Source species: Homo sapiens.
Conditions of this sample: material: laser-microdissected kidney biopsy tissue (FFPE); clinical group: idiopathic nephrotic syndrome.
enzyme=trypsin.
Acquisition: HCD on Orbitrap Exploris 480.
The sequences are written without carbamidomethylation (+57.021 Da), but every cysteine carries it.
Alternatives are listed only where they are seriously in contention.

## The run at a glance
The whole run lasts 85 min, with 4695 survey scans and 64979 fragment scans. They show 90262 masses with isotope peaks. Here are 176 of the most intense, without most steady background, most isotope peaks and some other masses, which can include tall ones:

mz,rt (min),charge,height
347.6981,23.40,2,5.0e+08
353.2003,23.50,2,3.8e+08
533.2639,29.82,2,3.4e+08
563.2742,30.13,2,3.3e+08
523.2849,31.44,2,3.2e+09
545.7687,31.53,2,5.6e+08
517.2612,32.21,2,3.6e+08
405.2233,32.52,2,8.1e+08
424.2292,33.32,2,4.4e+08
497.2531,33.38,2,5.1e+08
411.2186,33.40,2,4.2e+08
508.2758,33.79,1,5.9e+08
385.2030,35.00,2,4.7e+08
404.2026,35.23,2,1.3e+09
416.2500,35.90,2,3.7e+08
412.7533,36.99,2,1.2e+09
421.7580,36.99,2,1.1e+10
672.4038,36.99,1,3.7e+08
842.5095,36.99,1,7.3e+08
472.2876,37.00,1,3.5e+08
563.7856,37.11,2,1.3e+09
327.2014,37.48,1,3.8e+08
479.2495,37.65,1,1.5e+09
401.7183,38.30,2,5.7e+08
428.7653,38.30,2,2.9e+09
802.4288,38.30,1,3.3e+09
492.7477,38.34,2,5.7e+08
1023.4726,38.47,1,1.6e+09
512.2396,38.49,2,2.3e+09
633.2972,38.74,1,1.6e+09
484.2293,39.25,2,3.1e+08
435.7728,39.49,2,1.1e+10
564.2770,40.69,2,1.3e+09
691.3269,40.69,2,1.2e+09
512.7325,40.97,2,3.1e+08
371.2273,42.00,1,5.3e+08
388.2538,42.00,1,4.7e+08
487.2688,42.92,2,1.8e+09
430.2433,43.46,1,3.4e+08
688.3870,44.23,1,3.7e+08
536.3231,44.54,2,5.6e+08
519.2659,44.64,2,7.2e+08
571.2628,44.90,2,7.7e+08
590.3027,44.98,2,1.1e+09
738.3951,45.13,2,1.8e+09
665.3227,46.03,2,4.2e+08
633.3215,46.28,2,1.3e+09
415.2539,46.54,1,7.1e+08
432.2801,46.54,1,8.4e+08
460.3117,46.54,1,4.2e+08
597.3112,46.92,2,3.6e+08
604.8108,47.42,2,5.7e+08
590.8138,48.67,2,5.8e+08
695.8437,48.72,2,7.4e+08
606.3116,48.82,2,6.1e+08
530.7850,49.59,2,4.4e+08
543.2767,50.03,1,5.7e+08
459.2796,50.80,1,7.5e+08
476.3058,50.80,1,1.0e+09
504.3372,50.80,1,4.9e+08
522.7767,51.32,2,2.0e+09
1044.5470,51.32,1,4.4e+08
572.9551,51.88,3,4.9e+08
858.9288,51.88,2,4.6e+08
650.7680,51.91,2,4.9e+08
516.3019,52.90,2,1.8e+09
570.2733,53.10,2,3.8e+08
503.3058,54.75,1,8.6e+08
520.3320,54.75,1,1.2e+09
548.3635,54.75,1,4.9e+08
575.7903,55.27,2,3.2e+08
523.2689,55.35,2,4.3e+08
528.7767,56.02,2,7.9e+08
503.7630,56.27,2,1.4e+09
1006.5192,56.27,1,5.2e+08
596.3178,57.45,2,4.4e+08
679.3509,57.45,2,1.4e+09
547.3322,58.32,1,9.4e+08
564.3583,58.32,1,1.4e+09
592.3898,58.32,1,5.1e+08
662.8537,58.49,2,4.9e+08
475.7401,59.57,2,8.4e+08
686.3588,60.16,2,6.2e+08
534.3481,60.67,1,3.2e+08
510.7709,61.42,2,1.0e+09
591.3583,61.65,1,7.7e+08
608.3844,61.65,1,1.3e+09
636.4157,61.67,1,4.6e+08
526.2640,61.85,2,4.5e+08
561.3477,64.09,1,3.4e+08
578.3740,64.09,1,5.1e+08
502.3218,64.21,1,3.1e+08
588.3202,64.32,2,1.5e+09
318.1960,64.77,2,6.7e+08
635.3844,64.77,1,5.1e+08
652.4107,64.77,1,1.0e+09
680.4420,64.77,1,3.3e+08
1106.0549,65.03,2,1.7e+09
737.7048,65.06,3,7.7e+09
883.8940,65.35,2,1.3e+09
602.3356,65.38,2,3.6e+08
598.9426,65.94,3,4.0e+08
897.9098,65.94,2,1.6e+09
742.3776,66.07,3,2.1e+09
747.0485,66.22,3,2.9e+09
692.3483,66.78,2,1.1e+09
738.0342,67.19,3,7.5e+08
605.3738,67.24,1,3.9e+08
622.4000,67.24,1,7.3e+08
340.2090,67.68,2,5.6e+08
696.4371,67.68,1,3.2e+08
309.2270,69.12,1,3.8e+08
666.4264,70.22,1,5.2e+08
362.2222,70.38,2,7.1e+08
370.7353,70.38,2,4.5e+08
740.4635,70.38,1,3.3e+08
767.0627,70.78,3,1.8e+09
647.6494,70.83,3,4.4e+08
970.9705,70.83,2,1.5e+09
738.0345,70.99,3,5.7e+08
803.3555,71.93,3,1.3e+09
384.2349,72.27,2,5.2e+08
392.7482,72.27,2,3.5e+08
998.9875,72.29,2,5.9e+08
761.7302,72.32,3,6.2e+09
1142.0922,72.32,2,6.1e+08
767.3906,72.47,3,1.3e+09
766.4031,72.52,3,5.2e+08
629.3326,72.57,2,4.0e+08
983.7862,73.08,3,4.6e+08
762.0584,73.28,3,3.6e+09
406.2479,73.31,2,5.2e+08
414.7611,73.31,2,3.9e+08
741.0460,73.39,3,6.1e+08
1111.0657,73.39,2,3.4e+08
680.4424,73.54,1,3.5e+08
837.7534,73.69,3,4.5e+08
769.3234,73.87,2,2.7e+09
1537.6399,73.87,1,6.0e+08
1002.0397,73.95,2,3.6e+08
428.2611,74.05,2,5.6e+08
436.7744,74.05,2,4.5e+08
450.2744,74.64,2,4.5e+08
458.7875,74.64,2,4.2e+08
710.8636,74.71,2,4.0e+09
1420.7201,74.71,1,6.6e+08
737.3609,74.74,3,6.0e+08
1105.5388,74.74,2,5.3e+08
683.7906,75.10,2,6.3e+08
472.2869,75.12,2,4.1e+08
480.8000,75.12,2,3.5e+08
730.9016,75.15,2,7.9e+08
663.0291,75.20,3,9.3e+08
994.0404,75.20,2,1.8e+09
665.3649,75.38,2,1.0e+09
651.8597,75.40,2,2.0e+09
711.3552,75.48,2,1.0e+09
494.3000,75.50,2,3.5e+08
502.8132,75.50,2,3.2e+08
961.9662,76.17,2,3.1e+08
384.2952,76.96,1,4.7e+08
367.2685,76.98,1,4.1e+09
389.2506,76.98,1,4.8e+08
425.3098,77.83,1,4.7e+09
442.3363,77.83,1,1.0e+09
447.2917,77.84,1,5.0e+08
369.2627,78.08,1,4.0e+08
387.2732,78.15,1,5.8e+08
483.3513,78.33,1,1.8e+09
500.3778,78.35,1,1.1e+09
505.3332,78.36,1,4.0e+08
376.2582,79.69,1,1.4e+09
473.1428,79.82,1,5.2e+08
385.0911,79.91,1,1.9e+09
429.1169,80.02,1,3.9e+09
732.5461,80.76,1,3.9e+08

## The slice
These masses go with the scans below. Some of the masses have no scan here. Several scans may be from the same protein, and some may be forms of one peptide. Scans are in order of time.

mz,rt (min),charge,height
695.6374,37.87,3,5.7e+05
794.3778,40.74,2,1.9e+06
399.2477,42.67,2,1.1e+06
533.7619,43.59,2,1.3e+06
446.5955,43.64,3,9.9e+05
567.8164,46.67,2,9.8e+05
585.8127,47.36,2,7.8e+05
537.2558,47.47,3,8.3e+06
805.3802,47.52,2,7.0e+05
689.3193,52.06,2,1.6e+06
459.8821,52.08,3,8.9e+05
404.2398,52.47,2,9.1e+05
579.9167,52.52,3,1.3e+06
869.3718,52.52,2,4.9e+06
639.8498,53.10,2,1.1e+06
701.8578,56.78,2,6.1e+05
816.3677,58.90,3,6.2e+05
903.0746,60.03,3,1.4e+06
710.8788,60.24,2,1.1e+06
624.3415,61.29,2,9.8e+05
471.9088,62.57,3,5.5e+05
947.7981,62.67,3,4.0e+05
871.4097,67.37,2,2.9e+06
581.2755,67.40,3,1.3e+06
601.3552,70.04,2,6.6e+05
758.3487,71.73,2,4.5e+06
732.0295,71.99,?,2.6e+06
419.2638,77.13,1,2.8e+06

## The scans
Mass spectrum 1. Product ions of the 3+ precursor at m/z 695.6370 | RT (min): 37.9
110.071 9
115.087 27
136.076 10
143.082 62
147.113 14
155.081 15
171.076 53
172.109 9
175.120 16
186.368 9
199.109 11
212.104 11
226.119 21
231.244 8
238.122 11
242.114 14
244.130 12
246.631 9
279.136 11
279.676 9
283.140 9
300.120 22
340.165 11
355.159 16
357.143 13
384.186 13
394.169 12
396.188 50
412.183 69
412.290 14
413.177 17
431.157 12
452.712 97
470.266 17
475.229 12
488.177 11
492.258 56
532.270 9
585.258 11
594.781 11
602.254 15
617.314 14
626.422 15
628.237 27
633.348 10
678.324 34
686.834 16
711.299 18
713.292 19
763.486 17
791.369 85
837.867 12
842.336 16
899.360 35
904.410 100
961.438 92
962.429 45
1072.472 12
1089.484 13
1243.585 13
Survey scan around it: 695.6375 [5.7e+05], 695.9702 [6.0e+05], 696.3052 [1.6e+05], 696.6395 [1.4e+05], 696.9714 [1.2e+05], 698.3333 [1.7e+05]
Best candidate: GP(ox)P(ox)GAP(ox)GEMGPQGP(ox)P(ox)GEP(ox)GFR [0.70]
Protein: Collagen alpha-2(IV) chain (COL4A2, P08572), if the peptide is right
Fragment matches: 175.120 is y1; 492.258 is y4; 246.631 is y4(2+); 678.324 is y6; 791.369 is y7; 396.188 is y7(2+); 904.410 is y8; 452.712 is y8(2+); 961.438 is y9; 1089.484 is y10; 1243.585 is y12; 171.076 is b2; 412.183 is b5; 711.299 is b8; 842.336 is b9; 899.360 is b10; 475.229 is y4-NH3; 238.122 is y4-NH3(2+); 1072.472 is y10-NH3; 585.258 is y11-NH3(2+); 394.169 is b5-H2O; 143.082 is a2; 384.186 is a5; 155.081 is int. GP; 226.119 is int. PQ; 242.114 is int. P(ox)GA; 283.140 is int. GPQ; 300.120 is int. P(ox)GE; 340.165 is int. GPQG; 355.159 is int. P(ox)P(ox)GA; 357.143 is int. GEP(ox)G; 431.157 is int. P(ox)GEM

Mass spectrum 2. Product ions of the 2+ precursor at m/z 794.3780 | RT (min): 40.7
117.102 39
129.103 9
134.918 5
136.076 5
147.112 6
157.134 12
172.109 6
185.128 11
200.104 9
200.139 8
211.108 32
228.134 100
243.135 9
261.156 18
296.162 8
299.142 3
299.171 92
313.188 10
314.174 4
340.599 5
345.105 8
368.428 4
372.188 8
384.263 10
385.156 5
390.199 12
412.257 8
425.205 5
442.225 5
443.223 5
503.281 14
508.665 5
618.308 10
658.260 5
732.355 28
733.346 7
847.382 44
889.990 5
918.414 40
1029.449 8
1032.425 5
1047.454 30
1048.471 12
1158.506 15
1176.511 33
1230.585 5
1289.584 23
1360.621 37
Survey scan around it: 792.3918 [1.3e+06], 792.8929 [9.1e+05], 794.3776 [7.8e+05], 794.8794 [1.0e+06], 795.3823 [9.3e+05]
Best candidate: no reliable match

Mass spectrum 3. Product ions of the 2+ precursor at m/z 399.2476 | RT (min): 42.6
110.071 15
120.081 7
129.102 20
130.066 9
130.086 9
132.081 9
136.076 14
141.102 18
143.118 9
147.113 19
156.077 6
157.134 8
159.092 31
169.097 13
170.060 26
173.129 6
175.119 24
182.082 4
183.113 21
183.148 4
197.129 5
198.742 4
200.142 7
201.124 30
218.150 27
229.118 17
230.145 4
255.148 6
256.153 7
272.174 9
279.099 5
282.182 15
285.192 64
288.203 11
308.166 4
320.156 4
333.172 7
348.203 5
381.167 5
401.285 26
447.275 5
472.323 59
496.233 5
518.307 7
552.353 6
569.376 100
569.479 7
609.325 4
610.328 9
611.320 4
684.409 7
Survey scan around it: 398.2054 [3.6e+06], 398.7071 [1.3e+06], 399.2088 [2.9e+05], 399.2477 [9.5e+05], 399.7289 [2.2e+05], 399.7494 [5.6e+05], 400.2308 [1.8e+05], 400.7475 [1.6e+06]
Best candidate: IDPAILR [0.60]; else LDPALLR [0.30]; else LDPALIR [0.05]
Protein: Transitional endoplasmic reticulum ATPase (VCP, P55072) (or a close relative)
Fragment matches for the first candidate: 175.119 is y1; 288.203 is y2; 401.285 is y3; 472.323 is y4; 569.376 is y5; 285.192 is y5(2+); 684.409 is y6; 229.118 is b2; 552.353 is y5-NH3; 201.124 is a2; 141.102 is int. PA-CO; 169.097 is int. PA; 282.182 is int. PAI

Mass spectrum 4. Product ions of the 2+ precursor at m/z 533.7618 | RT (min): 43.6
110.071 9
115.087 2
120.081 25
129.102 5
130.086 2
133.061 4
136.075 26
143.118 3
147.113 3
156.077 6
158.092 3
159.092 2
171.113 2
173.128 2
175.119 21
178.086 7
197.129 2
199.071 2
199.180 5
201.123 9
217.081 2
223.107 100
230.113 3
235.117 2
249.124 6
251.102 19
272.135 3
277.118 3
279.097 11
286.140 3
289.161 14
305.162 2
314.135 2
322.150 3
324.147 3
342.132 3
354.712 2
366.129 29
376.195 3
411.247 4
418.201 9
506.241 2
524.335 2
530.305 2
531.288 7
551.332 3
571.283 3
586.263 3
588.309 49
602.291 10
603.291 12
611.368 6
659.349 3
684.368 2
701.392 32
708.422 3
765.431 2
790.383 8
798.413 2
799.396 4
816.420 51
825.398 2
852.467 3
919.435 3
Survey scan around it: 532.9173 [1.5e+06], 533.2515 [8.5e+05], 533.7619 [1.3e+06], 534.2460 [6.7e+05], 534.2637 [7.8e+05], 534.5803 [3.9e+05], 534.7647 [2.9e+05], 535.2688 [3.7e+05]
Best candidate: SYDLGIENR [0.99]
Protein: Isocitrate dehydrogenase [NADP] cytoplasmic (IDH1, O75874)
Fragment matches: 175.119 is y1; 289.161 is y2; 418.201 is y3; 531.288 is y4; 588.309 is y5; 701.392 is y6; 816.420 is y7; 251.102 is b2; 366.129 is b3; 158.092 is y1-NH3; 272.135 is y2-NH3; 571.283 is y5-NH3; 684.368 is y6-NH3; 798.413 is y7-H2O; 799.396 is y7-NH3; 223.107 is a2; 143.118 is int. LG-CO; 171.113 is int. LG; 279.097 is int. YD; 286.140 is int. DLG; 136.075 is Y immonium

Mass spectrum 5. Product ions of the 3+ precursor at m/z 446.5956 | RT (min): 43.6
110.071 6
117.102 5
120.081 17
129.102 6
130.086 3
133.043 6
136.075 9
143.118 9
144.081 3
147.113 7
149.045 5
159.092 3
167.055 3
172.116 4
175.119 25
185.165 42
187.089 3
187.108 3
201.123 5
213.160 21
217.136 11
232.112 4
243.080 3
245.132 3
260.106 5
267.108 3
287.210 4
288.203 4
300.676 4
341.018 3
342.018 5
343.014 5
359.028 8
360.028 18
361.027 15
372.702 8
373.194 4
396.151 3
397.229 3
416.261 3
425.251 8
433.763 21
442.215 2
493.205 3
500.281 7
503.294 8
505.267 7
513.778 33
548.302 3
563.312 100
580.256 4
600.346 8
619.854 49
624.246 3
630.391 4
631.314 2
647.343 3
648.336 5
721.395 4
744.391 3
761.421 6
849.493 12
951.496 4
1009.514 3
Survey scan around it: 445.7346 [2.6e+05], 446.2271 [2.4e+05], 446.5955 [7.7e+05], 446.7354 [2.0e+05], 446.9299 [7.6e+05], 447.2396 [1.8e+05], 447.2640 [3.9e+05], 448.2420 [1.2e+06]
Best candidate: VLVCPLRPVER [0.99]
Protein: Bis(5'-adenosyl)-triphosphatase (FHIT, P49789)
Fragment matches: 175.119 is y1; 500.281 is y4; 433.763 is y7(2+); 513.778 is y8(2+); 563.312 is y9(2+); 619.854 is y10(2+); 213.160 is b2; 849.493 is y7-NH3; 425.251 is y7-NH3(2+); 1009.514 is y8-NH3; 505.267 is y8-NH3(2+); 185.165 is a2; 232.112 is int. VC-CO; 260.106 is int. VC; 133.043 is C(cam) immonium

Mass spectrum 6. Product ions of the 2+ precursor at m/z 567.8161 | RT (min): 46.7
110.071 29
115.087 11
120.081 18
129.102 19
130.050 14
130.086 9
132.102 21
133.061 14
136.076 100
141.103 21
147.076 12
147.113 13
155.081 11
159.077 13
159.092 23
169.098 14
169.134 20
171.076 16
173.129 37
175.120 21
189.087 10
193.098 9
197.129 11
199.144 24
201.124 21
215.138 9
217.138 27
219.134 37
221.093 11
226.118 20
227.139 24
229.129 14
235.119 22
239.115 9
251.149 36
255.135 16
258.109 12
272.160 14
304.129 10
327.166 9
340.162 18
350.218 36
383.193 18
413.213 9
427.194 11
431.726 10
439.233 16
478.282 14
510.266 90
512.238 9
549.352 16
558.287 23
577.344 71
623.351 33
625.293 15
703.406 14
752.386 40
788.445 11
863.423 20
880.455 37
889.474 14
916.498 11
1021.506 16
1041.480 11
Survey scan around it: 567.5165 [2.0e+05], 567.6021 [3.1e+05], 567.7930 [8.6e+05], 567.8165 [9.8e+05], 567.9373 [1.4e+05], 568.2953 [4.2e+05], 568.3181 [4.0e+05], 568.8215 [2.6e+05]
Best candidate: LHVVGAPGGQSL [0.99]
Protein: Sulfite oxidase, mitochondrial (SUOX, P51687)
Fragment matches: 132.102 is y1; 219.134 is y2; 558.287 is y6; 251.149 is b2; 350.218 is b3; 577.344 is b6; 788.445 is b9; 916.498 is b10; 201.124 is y2-H2O; 549.352 is a6; 226.118 is int. GAP; 340.162 is int. PGGQ; 427.194 is int. PGGQS; 110.071 is H immonium

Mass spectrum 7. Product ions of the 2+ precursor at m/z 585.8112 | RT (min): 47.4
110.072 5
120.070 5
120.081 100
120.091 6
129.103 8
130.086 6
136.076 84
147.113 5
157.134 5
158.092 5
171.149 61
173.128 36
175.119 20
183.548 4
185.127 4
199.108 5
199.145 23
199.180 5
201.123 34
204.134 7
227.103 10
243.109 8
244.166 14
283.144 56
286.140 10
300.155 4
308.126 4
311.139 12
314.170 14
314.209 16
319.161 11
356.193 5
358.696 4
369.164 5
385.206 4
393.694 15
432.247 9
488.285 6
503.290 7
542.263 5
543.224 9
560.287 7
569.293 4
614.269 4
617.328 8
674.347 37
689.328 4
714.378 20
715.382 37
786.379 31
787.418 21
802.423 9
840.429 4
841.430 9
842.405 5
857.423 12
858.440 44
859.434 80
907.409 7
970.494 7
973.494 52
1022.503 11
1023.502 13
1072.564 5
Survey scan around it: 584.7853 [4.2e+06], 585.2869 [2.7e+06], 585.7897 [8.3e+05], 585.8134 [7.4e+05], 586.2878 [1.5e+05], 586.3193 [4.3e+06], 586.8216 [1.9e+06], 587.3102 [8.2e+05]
Best candidate: SLLAPEMGQPK [0.99]
Protein: Barttin (BSND, Q8WZ55)
Fragment matches: 147.113 is y1; 244.166 is y2; 560.287 is y5; 689.328 is y6; 786.379 is y7; 393.694 is y7(2+); 857.423 is y8; 970.494 is y9; 201.123 is b2; 314.209 is b3; 129.103 is y1-H2O; 130.086 is y1-NH3; 173.128 is a2
Apparently also in the isolation window: VVDALGNAIDGK (2+, m/z 586.32): 199.145 is b2; 204.134 is y2; 314.170 is b3; 319.161 is y3; 385.206 is b4; 432.247 is y4; 617.328 is y6; 674.347 is y7; 973.494 is y10; 1072.564 is y11

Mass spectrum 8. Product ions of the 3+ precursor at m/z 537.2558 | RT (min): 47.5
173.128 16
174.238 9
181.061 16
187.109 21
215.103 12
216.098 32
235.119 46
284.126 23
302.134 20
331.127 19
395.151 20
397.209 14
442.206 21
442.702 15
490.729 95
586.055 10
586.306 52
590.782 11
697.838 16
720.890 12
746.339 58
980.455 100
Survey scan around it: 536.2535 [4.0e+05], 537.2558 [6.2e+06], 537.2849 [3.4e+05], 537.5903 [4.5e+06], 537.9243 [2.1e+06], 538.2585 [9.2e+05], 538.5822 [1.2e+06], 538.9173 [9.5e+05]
Best candidate: SQDVSIPHCPAGWR [0.99]
Protein: Collagen alpha-2(IV) chain (COL4A2, P08572)
Fragment matches: 586.306 is y5; 746.339 is y6; 442.206 is y7(2+); 980.455 is y8; 490.729 is y8(2+); 590.782 is y10(2+); 697.838 is y12(2+); 216.098 is b2; 331.127 is b3; 187.109 is int. VS; 215.103 is int. DV; 235.119 is int. PH; 284.126 is int. DVS-H2O; 302.134 is int. DVS; 395.151 is int. PHC

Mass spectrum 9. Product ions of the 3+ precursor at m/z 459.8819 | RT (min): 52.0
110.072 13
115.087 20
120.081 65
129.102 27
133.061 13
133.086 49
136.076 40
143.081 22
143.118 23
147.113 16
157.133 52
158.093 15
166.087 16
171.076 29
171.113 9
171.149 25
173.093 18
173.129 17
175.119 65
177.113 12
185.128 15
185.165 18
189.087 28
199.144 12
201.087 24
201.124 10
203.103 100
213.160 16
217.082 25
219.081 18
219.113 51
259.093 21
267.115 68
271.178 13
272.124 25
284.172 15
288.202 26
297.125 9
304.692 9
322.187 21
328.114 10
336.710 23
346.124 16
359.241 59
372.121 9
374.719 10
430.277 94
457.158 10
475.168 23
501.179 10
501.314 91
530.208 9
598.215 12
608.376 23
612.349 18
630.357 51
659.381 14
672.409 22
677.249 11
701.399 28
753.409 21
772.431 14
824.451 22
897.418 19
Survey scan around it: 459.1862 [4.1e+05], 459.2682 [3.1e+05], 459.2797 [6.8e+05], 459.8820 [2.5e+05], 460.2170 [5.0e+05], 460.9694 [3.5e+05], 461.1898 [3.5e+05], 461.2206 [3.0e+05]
Best candidate: SEEEMAAEAAALR [0.99]
Protein: Bis(5'-adenosyl)-triphosphatase (FHIT, P49789)
Fragment matches: 175.119 is y1; 288.202 is y2; 359.241 is y3; 430.277 is y4; 501.314 is y5; 630.357 is y6; 701.399 is y7; 772.431 is y8; 217.082 is b2; 346.124 is b3; 475.168 is b4; 677.249 is b6; 158.093 is y1-NH3; 271.178 is y2-NH3; 612.349 is y6-H2O; 328.114 is b3-H2O; 457.158 is b4-H2O; 189.087 is a2; 272.124 is int. AAE

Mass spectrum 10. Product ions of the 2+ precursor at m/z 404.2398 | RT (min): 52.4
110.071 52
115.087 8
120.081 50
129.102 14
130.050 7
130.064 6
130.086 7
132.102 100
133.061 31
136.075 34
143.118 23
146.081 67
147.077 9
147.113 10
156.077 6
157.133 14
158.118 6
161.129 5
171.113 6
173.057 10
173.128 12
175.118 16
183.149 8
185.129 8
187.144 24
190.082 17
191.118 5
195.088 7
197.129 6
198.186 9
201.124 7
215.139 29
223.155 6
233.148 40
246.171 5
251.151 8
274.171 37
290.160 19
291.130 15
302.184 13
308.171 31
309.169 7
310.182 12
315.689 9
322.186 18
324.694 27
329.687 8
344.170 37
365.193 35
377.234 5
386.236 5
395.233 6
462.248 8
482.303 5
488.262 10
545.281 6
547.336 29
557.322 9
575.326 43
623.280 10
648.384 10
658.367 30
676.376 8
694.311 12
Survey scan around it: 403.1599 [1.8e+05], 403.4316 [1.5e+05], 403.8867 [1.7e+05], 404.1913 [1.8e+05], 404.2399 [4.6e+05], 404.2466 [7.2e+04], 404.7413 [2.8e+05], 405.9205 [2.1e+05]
Best candidate: GLHGPLTL [0.98]
Protein: Aldehyde oxidase (AOX1, Q06278)
Fragment matches: 132.102 is y1; 233.148 is y2; 171.113 is b2; 308.171 is b3; 365.193 is b4; 462.248 is b5; 575.326 is b6; 676.376 is b7; 215.139 is y2-H2O; 482.303 is y5-H2O; 310.182 is y6-H2O(2+); 290.160 is b3-H2O; 557.322 is b6-H2O; 658.367 is b7-H2O; 329.687 is b7-H2O(2+); 143.118 is a2; 547.336 is a6; 648.384 is a7; 395.233 is p-H2O(2+); 195.088 is int. HG; 223.155 is int. LH-CO; 251.151 is int. LH; 110.071 is H immonium

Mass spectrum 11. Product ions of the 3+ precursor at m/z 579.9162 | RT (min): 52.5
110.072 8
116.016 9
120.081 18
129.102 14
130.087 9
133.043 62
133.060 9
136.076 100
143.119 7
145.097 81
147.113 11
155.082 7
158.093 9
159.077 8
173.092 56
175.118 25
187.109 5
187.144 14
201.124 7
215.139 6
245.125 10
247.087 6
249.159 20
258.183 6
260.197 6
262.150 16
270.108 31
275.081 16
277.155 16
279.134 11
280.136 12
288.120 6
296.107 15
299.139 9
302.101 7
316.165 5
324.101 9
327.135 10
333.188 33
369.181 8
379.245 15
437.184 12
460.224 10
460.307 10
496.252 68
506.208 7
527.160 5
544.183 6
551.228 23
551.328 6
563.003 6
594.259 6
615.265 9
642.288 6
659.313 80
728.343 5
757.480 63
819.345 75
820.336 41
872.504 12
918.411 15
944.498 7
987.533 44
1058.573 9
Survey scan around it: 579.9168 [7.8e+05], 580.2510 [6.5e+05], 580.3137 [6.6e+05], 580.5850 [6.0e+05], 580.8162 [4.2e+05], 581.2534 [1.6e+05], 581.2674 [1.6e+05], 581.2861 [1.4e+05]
Best candidate: LYCNPGDVCYYASR [0.99]
Protein: Collagen alpha-2(IV) chain (COL4A2, P08572)
Fragment matches: 175.118 is y1; 262.150 is y2; 333.188 is y3; 496.252 is y4; 659.313 is y5; 819.345 is y6; 918.411 is y7; 594.259 is y10(2+); 277.155 is b2; 437.184 is b3; 551.228 is b4; 820.336 is b7; 158.093 is y1-NH3; 245.125 is y2-NH3; 316.165 is y3-NH3; 642.288 is y5-NH3; 249.159 is a2; 155.082 is int. PG; 159.077 is int. AS; 247.087 is int. CN-CO; 270.108 is int. PGD; 275.081 is int. CN; 296.107 is int. YC-CO; 299.139 is int. YY-CO; 324.101 is int. YC; 327.135 is int. YY; 133.043 is C(cam) immonium; 136.076 is Y immonium

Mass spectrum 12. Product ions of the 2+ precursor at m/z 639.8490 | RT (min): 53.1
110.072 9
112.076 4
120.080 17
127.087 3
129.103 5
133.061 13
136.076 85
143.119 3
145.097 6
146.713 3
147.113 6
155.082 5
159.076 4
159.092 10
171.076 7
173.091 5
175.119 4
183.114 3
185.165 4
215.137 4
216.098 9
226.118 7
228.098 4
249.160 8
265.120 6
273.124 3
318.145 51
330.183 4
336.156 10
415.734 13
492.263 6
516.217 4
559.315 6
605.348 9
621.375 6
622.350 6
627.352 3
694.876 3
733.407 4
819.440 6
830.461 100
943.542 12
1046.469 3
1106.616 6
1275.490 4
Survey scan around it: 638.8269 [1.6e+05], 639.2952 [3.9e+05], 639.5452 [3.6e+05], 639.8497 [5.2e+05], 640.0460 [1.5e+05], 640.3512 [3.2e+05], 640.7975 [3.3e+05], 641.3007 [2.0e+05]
Best candidate: ATYLPQLTTE(me)K [0.85]
Protein: Short/branched chain specific acyl-CoA dehydrogenase, mitochondrial (ACADSB, P45954)
Fragment matches: 147.113 is y1; 492.263 is y4; 605.348 is y5; 733.407 is y6; 830.461 is y7; 415.734 is y7(2+); 943.542 is y8; 1106.616 is y9; 173.091 is b2; 336.156 is b3; 129.103 is y1-H2O; 155.082 is b2-H2O; 318.145 is b3-H2O; 145.097 is a2; 215.137 is int. LT; 226.118 is int. PQ; 265.120 is int. TY; 136.076 is Y immonium

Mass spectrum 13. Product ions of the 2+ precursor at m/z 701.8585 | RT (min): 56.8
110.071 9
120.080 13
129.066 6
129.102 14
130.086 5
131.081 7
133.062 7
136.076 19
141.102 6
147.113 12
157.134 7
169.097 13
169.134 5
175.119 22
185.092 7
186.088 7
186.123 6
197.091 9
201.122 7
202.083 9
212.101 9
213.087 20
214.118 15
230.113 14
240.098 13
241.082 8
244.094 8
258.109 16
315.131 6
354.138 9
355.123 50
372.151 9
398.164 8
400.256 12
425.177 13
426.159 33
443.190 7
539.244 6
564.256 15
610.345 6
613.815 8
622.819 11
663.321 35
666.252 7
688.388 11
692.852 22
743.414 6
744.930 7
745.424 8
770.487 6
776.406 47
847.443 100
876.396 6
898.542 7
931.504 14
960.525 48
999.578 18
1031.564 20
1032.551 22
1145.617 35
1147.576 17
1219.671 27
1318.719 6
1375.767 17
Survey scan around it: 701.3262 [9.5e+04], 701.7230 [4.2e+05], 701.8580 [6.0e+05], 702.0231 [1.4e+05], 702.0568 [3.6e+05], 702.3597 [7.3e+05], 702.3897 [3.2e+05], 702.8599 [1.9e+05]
Best candidate: QENALAIVNSGMR [0.99]
Protein: Aldehyde oxidase (AOX1, Q06278)
Fragment matches: 175.119 is y1; 564.256 is y5; 663.321 is y6; 776.406 is y7; 847.443 is y8; 960.525 is y9; 1031.564 is y10; 1145.617 is y11; 258.109 is b2; 372.151 is b3; 443.190 is b4; 240.098 is b2-H2O; 241.082 is b2-NH3; 354.138 is b3-H2O; 355.123 is b3-NH3; 425.177 is b4-H2O; 426.159 is b4-NH3; 539.244 is b5-NH3; 230.113 is a2; 692.852 is p-H2O(2+); 186.088 is int. NA; 202.083 is int. NS; 244.094 is int. EN; 315.131 is int. ENA
Apparently also in the isolation window: VNNSSLIGVGYTQTLRPGVK (3+, m/z 701.72): 147.113 is y1; 214.118 is b2; 400.256 is y4; 770.487 is y7; 898.542 is y8; 1219.671 is y11; 1375.767 is y13

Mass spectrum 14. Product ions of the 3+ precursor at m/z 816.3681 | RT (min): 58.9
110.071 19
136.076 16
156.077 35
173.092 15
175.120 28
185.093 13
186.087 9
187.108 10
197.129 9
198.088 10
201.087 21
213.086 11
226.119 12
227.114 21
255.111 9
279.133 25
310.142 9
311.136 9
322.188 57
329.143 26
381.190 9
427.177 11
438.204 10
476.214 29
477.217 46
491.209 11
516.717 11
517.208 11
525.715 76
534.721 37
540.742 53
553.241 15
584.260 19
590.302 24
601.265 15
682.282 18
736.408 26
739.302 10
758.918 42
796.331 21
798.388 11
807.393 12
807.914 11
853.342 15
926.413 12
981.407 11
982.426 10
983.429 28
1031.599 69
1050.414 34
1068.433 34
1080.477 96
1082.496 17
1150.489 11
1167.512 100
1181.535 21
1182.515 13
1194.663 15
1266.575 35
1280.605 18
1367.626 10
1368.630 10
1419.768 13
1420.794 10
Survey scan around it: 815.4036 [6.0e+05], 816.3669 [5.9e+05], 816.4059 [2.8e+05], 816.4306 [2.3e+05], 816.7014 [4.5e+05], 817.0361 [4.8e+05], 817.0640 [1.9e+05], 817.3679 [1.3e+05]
Best candidate: HTAAGDEGGGQSLVSPGSCLEDFR [0.99]
Protein: Collagen alpha-2(IV) chain (COL4A2, P08572)
Fragment matches: 175.120 is y1; 322.188 is y2; 926.413 is y7; 983.429 is y8; 1080.477 is y9; 540.742 is y9(2+); 1167.512 is y10; 584.260 is y10(2+); 1266.575 is y11; 381.190 is b4; 438.204 is b5; 553.241 is b6; 682.282 is b7; 739.302 is b8; 796.331 is b9; 853.342 is b10; 427.177 is b10(2+); 981.407 is b11; 491.209 is b11(2+); 1068.433 is b12; 534.721 is b12(2+); 1181.535 is b13; 1280.605 is b14; 1367.626 is b15; 1150.489 is y10-NH3; 1050.414 is b12-H2O; 525.715 is b12-H2O(2+); 173.092 is int. TA; 185.093 is int. SP; 186.087 is int. GQ; 187.108 is int. VS; 110.071 is H immonium; 1368.630 is b15 isotope

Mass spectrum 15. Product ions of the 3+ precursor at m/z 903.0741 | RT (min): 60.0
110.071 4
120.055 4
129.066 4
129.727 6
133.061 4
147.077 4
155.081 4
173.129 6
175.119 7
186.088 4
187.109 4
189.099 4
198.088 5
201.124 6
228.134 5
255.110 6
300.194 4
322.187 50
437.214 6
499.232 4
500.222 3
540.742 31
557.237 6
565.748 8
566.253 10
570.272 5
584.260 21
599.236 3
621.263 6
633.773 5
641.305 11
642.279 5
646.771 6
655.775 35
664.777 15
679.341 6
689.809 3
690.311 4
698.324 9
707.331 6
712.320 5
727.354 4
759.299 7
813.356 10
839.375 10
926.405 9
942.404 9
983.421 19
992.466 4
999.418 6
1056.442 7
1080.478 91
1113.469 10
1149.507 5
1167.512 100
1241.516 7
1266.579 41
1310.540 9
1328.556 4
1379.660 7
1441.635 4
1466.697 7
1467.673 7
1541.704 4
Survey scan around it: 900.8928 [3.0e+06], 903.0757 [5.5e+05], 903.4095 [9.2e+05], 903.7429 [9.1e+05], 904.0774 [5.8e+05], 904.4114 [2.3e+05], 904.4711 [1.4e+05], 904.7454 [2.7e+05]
Relative to scan 14, this peptide measures about 260.12 Da heavier. Recurring here: scan 14's y2, y7, y8, y9, y9(2+), y10, y10(2+) and y11. Moved by the same mass: scan 14's b4 to 641.305 (b6 here), b5 to 698.324 (b7 here), b6 to 813.356 (b8 here), b7 to 942.404 (b9 here), b8 to 999.418 (b10 here).
Best candidate: LM(ox)HTAAGDEGGGQSLVSPGSCLEDFR [0.95]
Protein: Collagen alpha-2(IV) chain (COL4A2, P08572)
Fragment matches: 175.119 is y1; 322.187 is y2; 437.214 is y3; 566.253 is y4; 679.341 is y5; 839.375 is y6; 926.405 is y7; 983.421 is y8; 1080.478 is y9; 540.742 is y9(2+); 1167.512 is y10; 584.260 is y10(2+); 1266.579 is y11; 1379.660 is y12; 1466.697 is y13; 499.232 is b4; 570.272 is b5; 641.305 is b6; 698.324 is b7; 813.356 is b8; 942.404 is b9; 999.418 is b10; 1056.442 is b11; 1113.469 is b12; 557.237 is b12(2+); 1241.516 is b13; 621.263 is b13(2+); 1328.556 is b14; 664.777 is b14(2+); 1441.635 is b15; 1149.507 is y10-H2O; 1310.540 is b14-H2O; 655.775 is b14-H2O(2+); 712.320 is b15-H2O(2+); 129.066 is int. AG; 155.081 is int. PG; 173.129 is int. SL-CO; 186.088 is int. GQ; 187.109 is int. VS; 201.124 is int. SL; 300.194 is int. SLV; 110.071 is H immonium

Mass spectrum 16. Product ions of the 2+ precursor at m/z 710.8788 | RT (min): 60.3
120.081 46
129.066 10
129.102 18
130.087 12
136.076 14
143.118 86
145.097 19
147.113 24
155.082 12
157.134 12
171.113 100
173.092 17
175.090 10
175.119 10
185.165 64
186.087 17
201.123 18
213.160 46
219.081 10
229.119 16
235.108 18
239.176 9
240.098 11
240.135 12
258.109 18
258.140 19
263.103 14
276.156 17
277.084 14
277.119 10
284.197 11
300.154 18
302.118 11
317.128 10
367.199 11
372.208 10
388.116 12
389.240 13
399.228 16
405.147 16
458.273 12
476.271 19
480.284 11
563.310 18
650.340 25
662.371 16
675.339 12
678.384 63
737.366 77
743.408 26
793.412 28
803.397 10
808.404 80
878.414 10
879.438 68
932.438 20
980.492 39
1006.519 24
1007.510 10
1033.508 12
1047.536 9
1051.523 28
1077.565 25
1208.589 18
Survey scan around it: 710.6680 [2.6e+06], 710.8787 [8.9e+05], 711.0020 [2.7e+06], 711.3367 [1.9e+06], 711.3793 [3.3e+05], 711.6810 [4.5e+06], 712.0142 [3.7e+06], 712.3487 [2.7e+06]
Best candidate: LVMANVDPTIGYK [0.99]
Protein: Short/branched chain specific acyl-CoA dehydrogenase, mitochondrial (ACADSB, P45954)
Fragment matches: 147.113 is y1; 367.199 is y3; 480.284 is y4; 678.384 is y6; 793.412 is y7; 1006.519 is y9; 1077.565 is y10; 1208.589 is y11; 213.160 is b2; 129.102 is y1-H2O; 130.087 is y1-NH3; 563.310 is y5-H2O; 185.165 is a2; 317.128 is int. MAN; 136.076 is Y immonium

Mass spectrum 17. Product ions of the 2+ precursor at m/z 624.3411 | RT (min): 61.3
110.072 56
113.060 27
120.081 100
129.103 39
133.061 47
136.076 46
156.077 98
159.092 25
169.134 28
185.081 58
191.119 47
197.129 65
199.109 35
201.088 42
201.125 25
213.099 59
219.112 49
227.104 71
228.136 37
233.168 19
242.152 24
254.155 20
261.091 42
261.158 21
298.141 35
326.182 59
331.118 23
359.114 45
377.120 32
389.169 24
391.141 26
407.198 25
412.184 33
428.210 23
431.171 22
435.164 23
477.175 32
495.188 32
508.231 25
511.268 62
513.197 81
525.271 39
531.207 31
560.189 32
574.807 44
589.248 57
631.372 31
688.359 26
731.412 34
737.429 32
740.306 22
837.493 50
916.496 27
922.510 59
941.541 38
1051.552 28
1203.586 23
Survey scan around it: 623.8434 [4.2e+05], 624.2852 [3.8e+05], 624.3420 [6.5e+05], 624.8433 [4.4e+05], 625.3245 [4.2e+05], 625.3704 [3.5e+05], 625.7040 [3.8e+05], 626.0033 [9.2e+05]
Best candidate: VPEANILGQIGH [0.99]
Protein: Short/branched chain specific acyl-CoA dehydrogenase, mitochondrial (ACADSB, P45954)
Fragment matches: 156.077 is y1; 213.099 is y2; 326.182 is y3; 511.268 is y5; 1051.552 is y10; 574.807 is y11(2+); 197.129 is b2; 737.429 is b7; 922.510 is b9; 169.134 is a2; 298.141 is int. PEA; 412.184 is int. PEAN; 525.271 is int. PEANI; 110.072 is H immonium

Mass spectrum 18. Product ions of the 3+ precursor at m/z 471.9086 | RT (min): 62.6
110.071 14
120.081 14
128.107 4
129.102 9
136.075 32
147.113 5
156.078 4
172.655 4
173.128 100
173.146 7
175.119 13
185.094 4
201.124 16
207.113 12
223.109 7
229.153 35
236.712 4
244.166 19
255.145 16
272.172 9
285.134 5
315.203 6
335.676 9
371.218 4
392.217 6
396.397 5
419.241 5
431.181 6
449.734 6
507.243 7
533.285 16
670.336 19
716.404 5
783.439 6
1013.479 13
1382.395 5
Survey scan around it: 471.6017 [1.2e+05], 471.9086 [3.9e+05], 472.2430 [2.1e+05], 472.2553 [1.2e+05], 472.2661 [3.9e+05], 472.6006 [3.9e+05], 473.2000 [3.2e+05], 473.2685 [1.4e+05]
Best candidate: SLSLDDLHNFPR [0.99]
Protein: Sulfite oxidase, mitochondrial (SUOX, P51687)
Fragment matches: 175.119 is y1; 272.172 is y2; 419.241 is y3; 533.285 is y4; 670.336 is y5; 335.676 is y5(2+); 392.217 is y6(2+); 449.734 is y7(2+); 1013.479 is y8; 507.243 is y8(2+); 201.124 is b2; 255.145 is y2-NH3; 173.128 is a2; 431.181 is int. SLDD; 110.071 is H immonium; 120.081 is F immonium

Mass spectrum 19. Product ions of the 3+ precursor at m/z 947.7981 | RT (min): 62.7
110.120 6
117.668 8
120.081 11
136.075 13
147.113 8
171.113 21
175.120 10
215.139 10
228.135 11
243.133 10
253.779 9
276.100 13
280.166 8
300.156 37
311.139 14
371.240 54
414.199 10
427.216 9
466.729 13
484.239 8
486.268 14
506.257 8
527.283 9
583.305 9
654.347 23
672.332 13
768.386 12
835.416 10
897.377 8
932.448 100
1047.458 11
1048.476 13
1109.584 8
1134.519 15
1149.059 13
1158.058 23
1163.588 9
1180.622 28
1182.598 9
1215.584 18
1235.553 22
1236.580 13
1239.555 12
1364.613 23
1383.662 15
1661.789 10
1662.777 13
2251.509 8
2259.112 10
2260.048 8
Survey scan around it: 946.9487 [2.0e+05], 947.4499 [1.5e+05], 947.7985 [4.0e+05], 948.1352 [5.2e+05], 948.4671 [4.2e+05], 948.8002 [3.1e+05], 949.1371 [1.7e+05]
Best candidate: IGELNPEDK(me)VAPTVETSDPYADDPVR [0.35]; else IGELNPE(me)DKVAPTVETSDPYADDPVR [0.30]; else IGELNPED(me)KVAPTVETSDPYADDPVR [0.25]
Protein: Sulfite oxidase, mitochondrial (SUOX, P51687)
Fragment matches for the first candidate: 175.120 is y1; 371.240 is y3; 486.268 is y4; 672.332 is y6; 932.448 is y8; 466.729 is y8(2+); 1235.553 is y11; 1158.058 is y21(2+); 171.113 is b2; 300.156 is b3; 527.283 is b5; 1109.584 is b10; 1180.622 is b11; 1149.059 is y21-H2O(2+); 1163.588 is b11-NH3; 215.139 is int. EL-CO; 228.135 is int. LN; 243.133 is int. EL; 414.199 is int. GELN; 427.216 is int. PTVE; 484.239 is int. PEDK(me); 654.347 is int. PEDK(me)VA; 136.075 is Y immonium

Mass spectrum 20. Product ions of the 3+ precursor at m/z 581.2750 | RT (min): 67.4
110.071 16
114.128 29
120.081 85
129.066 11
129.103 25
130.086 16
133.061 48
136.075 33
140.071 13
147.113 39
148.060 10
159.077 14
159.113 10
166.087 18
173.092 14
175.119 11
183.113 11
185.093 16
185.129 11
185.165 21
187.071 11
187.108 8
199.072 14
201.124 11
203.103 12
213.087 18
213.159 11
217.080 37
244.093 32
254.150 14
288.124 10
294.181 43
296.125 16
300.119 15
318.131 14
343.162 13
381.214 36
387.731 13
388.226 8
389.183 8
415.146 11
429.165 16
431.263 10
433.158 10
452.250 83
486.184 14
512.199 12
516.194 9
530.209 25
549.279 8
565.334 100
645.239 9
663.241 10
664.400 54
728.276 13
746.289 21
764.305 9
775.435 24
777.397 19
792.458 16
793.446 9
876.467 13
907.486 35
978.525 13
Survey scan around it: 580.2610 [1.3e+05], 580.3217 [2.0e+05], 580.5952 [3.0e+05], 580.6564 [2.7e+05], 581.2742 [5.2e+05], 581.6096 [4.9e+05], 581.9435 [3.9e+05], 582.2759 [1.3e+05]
Best candidate: ETTDTDTADQVIASFK [0.99]
Protein: Alpha-actinin-4 (ACTN4, O43707)
Fragment matches: 147.113 is y1; 294.181 is y2; 381.214 is y3; 452.250 is y4; 565.334 is y5; 664.400 is y6; 792.458 is y7; 907.486 is y8; 978.525 is y9; 663.241 is b6; 764.305 is b7; 129.103 is y1-H2O; 130.086 is y1-NH3; 775.435 is y7-NH3; 387.731 is y7-H2O(2+); 388.226 is y7-NH3(2+); 213.087 is b2-H2O; 429.165 is b4-H2O; 530.209 is b5-H2O; 645.239 is b6-H2O; 746.289 is b7-H2O; 203.103 is a2; 159.077 is int. AS; 173.092 is int. TA; 185.129 is int. IA; 185.165 is int. VI-CO; 187.071 is int. AD; 199.072 is int. TD-H2O; 213.159 is int. VI; 217.080 is int. TD; 244.093 is int. DQ; 300.119 is int. TTD-H2O; 318.131 is int. TTD; 343.162 is int. DQV; 433.158 is int. TDTD; 120.081 is F immonium

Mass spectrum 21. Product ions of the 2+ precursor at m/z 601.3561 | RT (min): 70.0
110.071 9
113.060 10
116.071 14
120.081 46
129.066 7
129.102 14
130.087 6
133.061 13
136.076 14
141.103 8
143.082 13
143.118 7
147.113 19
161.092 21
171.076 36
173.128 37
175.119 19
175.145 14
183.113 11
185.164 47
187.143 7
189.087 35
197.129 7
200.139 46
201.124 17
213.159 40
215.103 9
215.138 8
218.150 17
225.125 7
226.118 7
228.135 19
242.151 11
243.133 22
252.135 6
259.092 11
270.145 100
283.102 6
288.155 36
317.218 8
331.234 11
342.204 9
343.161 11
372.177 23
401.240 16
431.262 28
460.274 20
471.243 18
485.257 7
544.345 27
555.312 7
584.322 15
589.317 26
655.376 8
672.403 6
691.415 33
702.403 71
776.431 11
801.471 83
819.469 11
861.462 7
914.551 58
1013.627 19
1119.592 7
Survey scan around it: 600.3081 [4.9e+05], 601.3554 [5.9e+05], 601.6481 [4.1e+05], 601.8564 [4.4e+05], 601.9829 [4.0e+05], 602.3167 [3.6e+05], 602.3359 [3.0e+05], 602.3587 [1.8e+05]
Best candidate: STVLVIEELAK [0.99]
Protein: Short/branched chain specific acyl-CoA dehydrogenase, mitochondrial (ACADSB, P45954)
Fragment matches: 147.113 is y1; 218.150 is y2; 331.234 is y3; 460.274 is y4; 589.317 is y5; 702.403 is y6; 801.471 is y7; 914.551 is y8; 1013.627 is y9; 189.087 is b2; 288.155 is b3; 401.240 is b4; 129.102 is y1-H2O; 130.087 is y1-NH3; 200.139 is y2-H2O; 201.124 is y2-NH3; 171.076 is b2-H2O; 270.145 is b3-H2O; 161.092 is a2; 185.164 is int. VL-CO; 213.159 is int. VL; 215.138 is int. IE-CO; 225.125 is int. IE-H2O; 243.133 is int. IE; 259.092 is int. EE; 342.204 is int. VIE; 372.177 is int. IEE; 471.243 is int. VIEE; 485.257 is int. IEEL

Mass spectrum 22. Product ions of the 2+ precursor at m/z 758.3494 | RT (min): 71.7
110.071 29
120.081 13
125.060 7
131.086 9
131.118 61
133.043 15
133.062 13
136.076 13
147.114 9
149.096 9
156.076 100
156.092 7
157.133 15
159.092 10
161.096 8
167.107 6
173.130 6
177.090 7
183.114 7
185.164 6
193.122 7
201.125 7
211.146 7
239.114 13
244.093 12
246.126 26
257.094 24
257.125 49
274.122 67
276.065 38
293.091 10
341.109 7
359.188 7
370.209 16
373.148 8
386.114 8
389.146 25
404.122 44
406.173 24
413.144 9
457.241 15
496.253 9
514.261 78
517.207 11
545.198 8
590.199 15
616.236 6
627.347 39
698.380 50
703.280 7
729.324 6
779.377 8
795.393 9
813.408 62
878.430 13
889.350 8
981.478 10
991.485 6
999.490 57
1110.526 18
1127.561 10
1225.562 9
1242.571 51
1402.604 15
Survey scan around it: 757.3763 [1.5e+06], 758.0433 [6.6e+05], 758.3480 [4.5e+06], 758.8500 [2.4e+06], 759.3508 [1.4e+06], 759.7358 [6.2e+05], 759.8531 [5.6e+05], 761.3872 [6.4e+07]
Best candidate: ICDQWDALGSLTH [0.99]
Protein: Alpha-actinin-4 (ACTN4, O43707)
Fragment matches: 156.076 is y1; 257.125 is y2; 370.209 is y3; 457.241 is y4; 514.261 is y5; 627.347 is y6; 698.380 is y7; 813.408 is y8; 999.490 is y9; 1127.561 is y10; 1242.571 is y11; 1402.604 is y12; 274.122 is b2; 389.146 is b3; 517.207 is b4; 703.280 is b5; 889.350 is b7; 239.114 is y2-H2O; 496.253 is y5-H2O; 795.393 is y8-H2O; 981.478 is y9-H2O; 1110.526 is y10-NH3; 1225.562 is y11-NH3; 246.126 is a2; 244.093 is int. DQ; 276.065 is int. CD; 373.148 is int. WDA; 404.122 is int. CDQ; 545.198 is int. DQWD; 590.199 is int. CDQW; 110.071 is H immonium; 133.043 is C(cam) immonium; 159.092 is W immonium

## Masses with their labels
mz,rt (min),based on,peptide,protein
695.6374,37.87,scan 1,GP(ox)P(ox)GAP(ox)GEMGPQGP(ox)P(ox)GEP(ox)GFR (uncertain),"COL4A2, if the peptide is right"
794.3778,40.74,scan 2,unknown,-
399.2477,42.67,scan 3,IDPAILR (I or L uncertain),VCP (or a close relative)
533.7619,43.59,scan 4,SYDLGIENR,IDH1
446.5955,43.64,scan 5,VLVCPLRPVER,FHIT
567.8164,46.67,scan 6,LHVVGAPGGQSL,SUOX
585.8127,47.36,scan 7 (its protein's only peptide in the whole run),SLLAPEMGQPK,BSND (rests on one peptide)
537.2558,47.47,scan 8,SQDVSIPHCPAGWR,COL4A2
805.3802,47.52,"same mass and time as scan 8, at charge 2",SQDVSIPHCPAGWR,COL4A2
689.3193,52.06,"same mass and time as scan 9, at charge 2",SEEEMAAEAAALR,FHIT
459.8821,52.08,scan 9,SEEEMAAEAAALR,FHIT
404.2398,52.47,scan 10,GLHGPLTL,AOX1
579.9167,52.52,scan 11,LYCNPGDVCYYASR,COL4A2
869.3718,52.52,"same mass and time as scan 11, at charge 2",LYCNPGDVCYYASR,COL4A2
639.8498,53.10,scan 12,ATYLPQLTTE(me)K,ACADSB
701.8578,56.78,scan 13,QENALAIVNSGMR,AOX1
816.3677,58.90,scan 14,HTAAGDEGGGQSLVSPGSCLEDFR,COL4A2
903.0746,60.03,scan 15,LM(ox)HTAAGDEGGGQSLVSPGSCLEDFR,COL4A2
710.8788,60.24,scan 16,LVMANVDPTIGYK,ACADSB
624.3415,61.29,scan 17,VPEANILGQIGH,ACADSB
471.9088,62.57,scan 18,SLSLDDLHNFPR,SUOX
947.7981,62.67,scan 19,IGELNPEDK(me)VAPTVETSDPYADDPVR (site uncertain),SUOX
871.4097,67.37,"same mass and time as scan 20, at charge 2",ETTDTDTADQVIASFK,ACTN4
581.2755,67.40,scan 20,ETTDTDTADQVIASFK,ACTN4
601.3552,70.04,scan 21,STVLVIEELAK,ACADSB
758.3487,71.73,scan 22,ICDQWDALGSLTH,ACTN4
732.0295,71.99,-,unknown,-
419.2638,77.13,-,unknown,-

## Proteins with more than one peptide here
- Scans 5 and 9: 2 peptides of Bis(5'-adenosyl)-triphosphatase (FHIT, P49789). These scans cover residues 36-46 and 131-143 of its 147 residues.
- Scans 6, 18 and 19: 3 peptides of Sulfite oxidase, mitochondrial (SUOX, P51687). These scans cover residues 157-182 and 232-255 of its 545 residues.
- Scans 8, 11, 14 and 15: 4 peptides of Collagen alpha-2(IV) chain (COL4A2, P08572). These scans cover residues 1547-1560, 1604-1617 and 1626-1651 of its 1712 residues. Scan 1 may belong here too.
- Scans 10 and 13: 2 peptides of Aldehyde oxidase (AOX1, Q06278). These scans cover residues 434-446 and 1295-1302 of its 1338 residues.
- Scans 12, 16, 17 and 21: 4 peptides of Short/branched chain specific acyl-CoA dehydrogenase, mitochondrial (ACADSB, P45954). These scans cover residues 120-130, 160-170, 218-230 and 270-281 of its 432 residues.
- Scans 20 and 22: 2 peptides of Alpha-actinin-4 (ACTN4, O43707). These scans cover residues 498-510 and 838-853 of its 911 residues.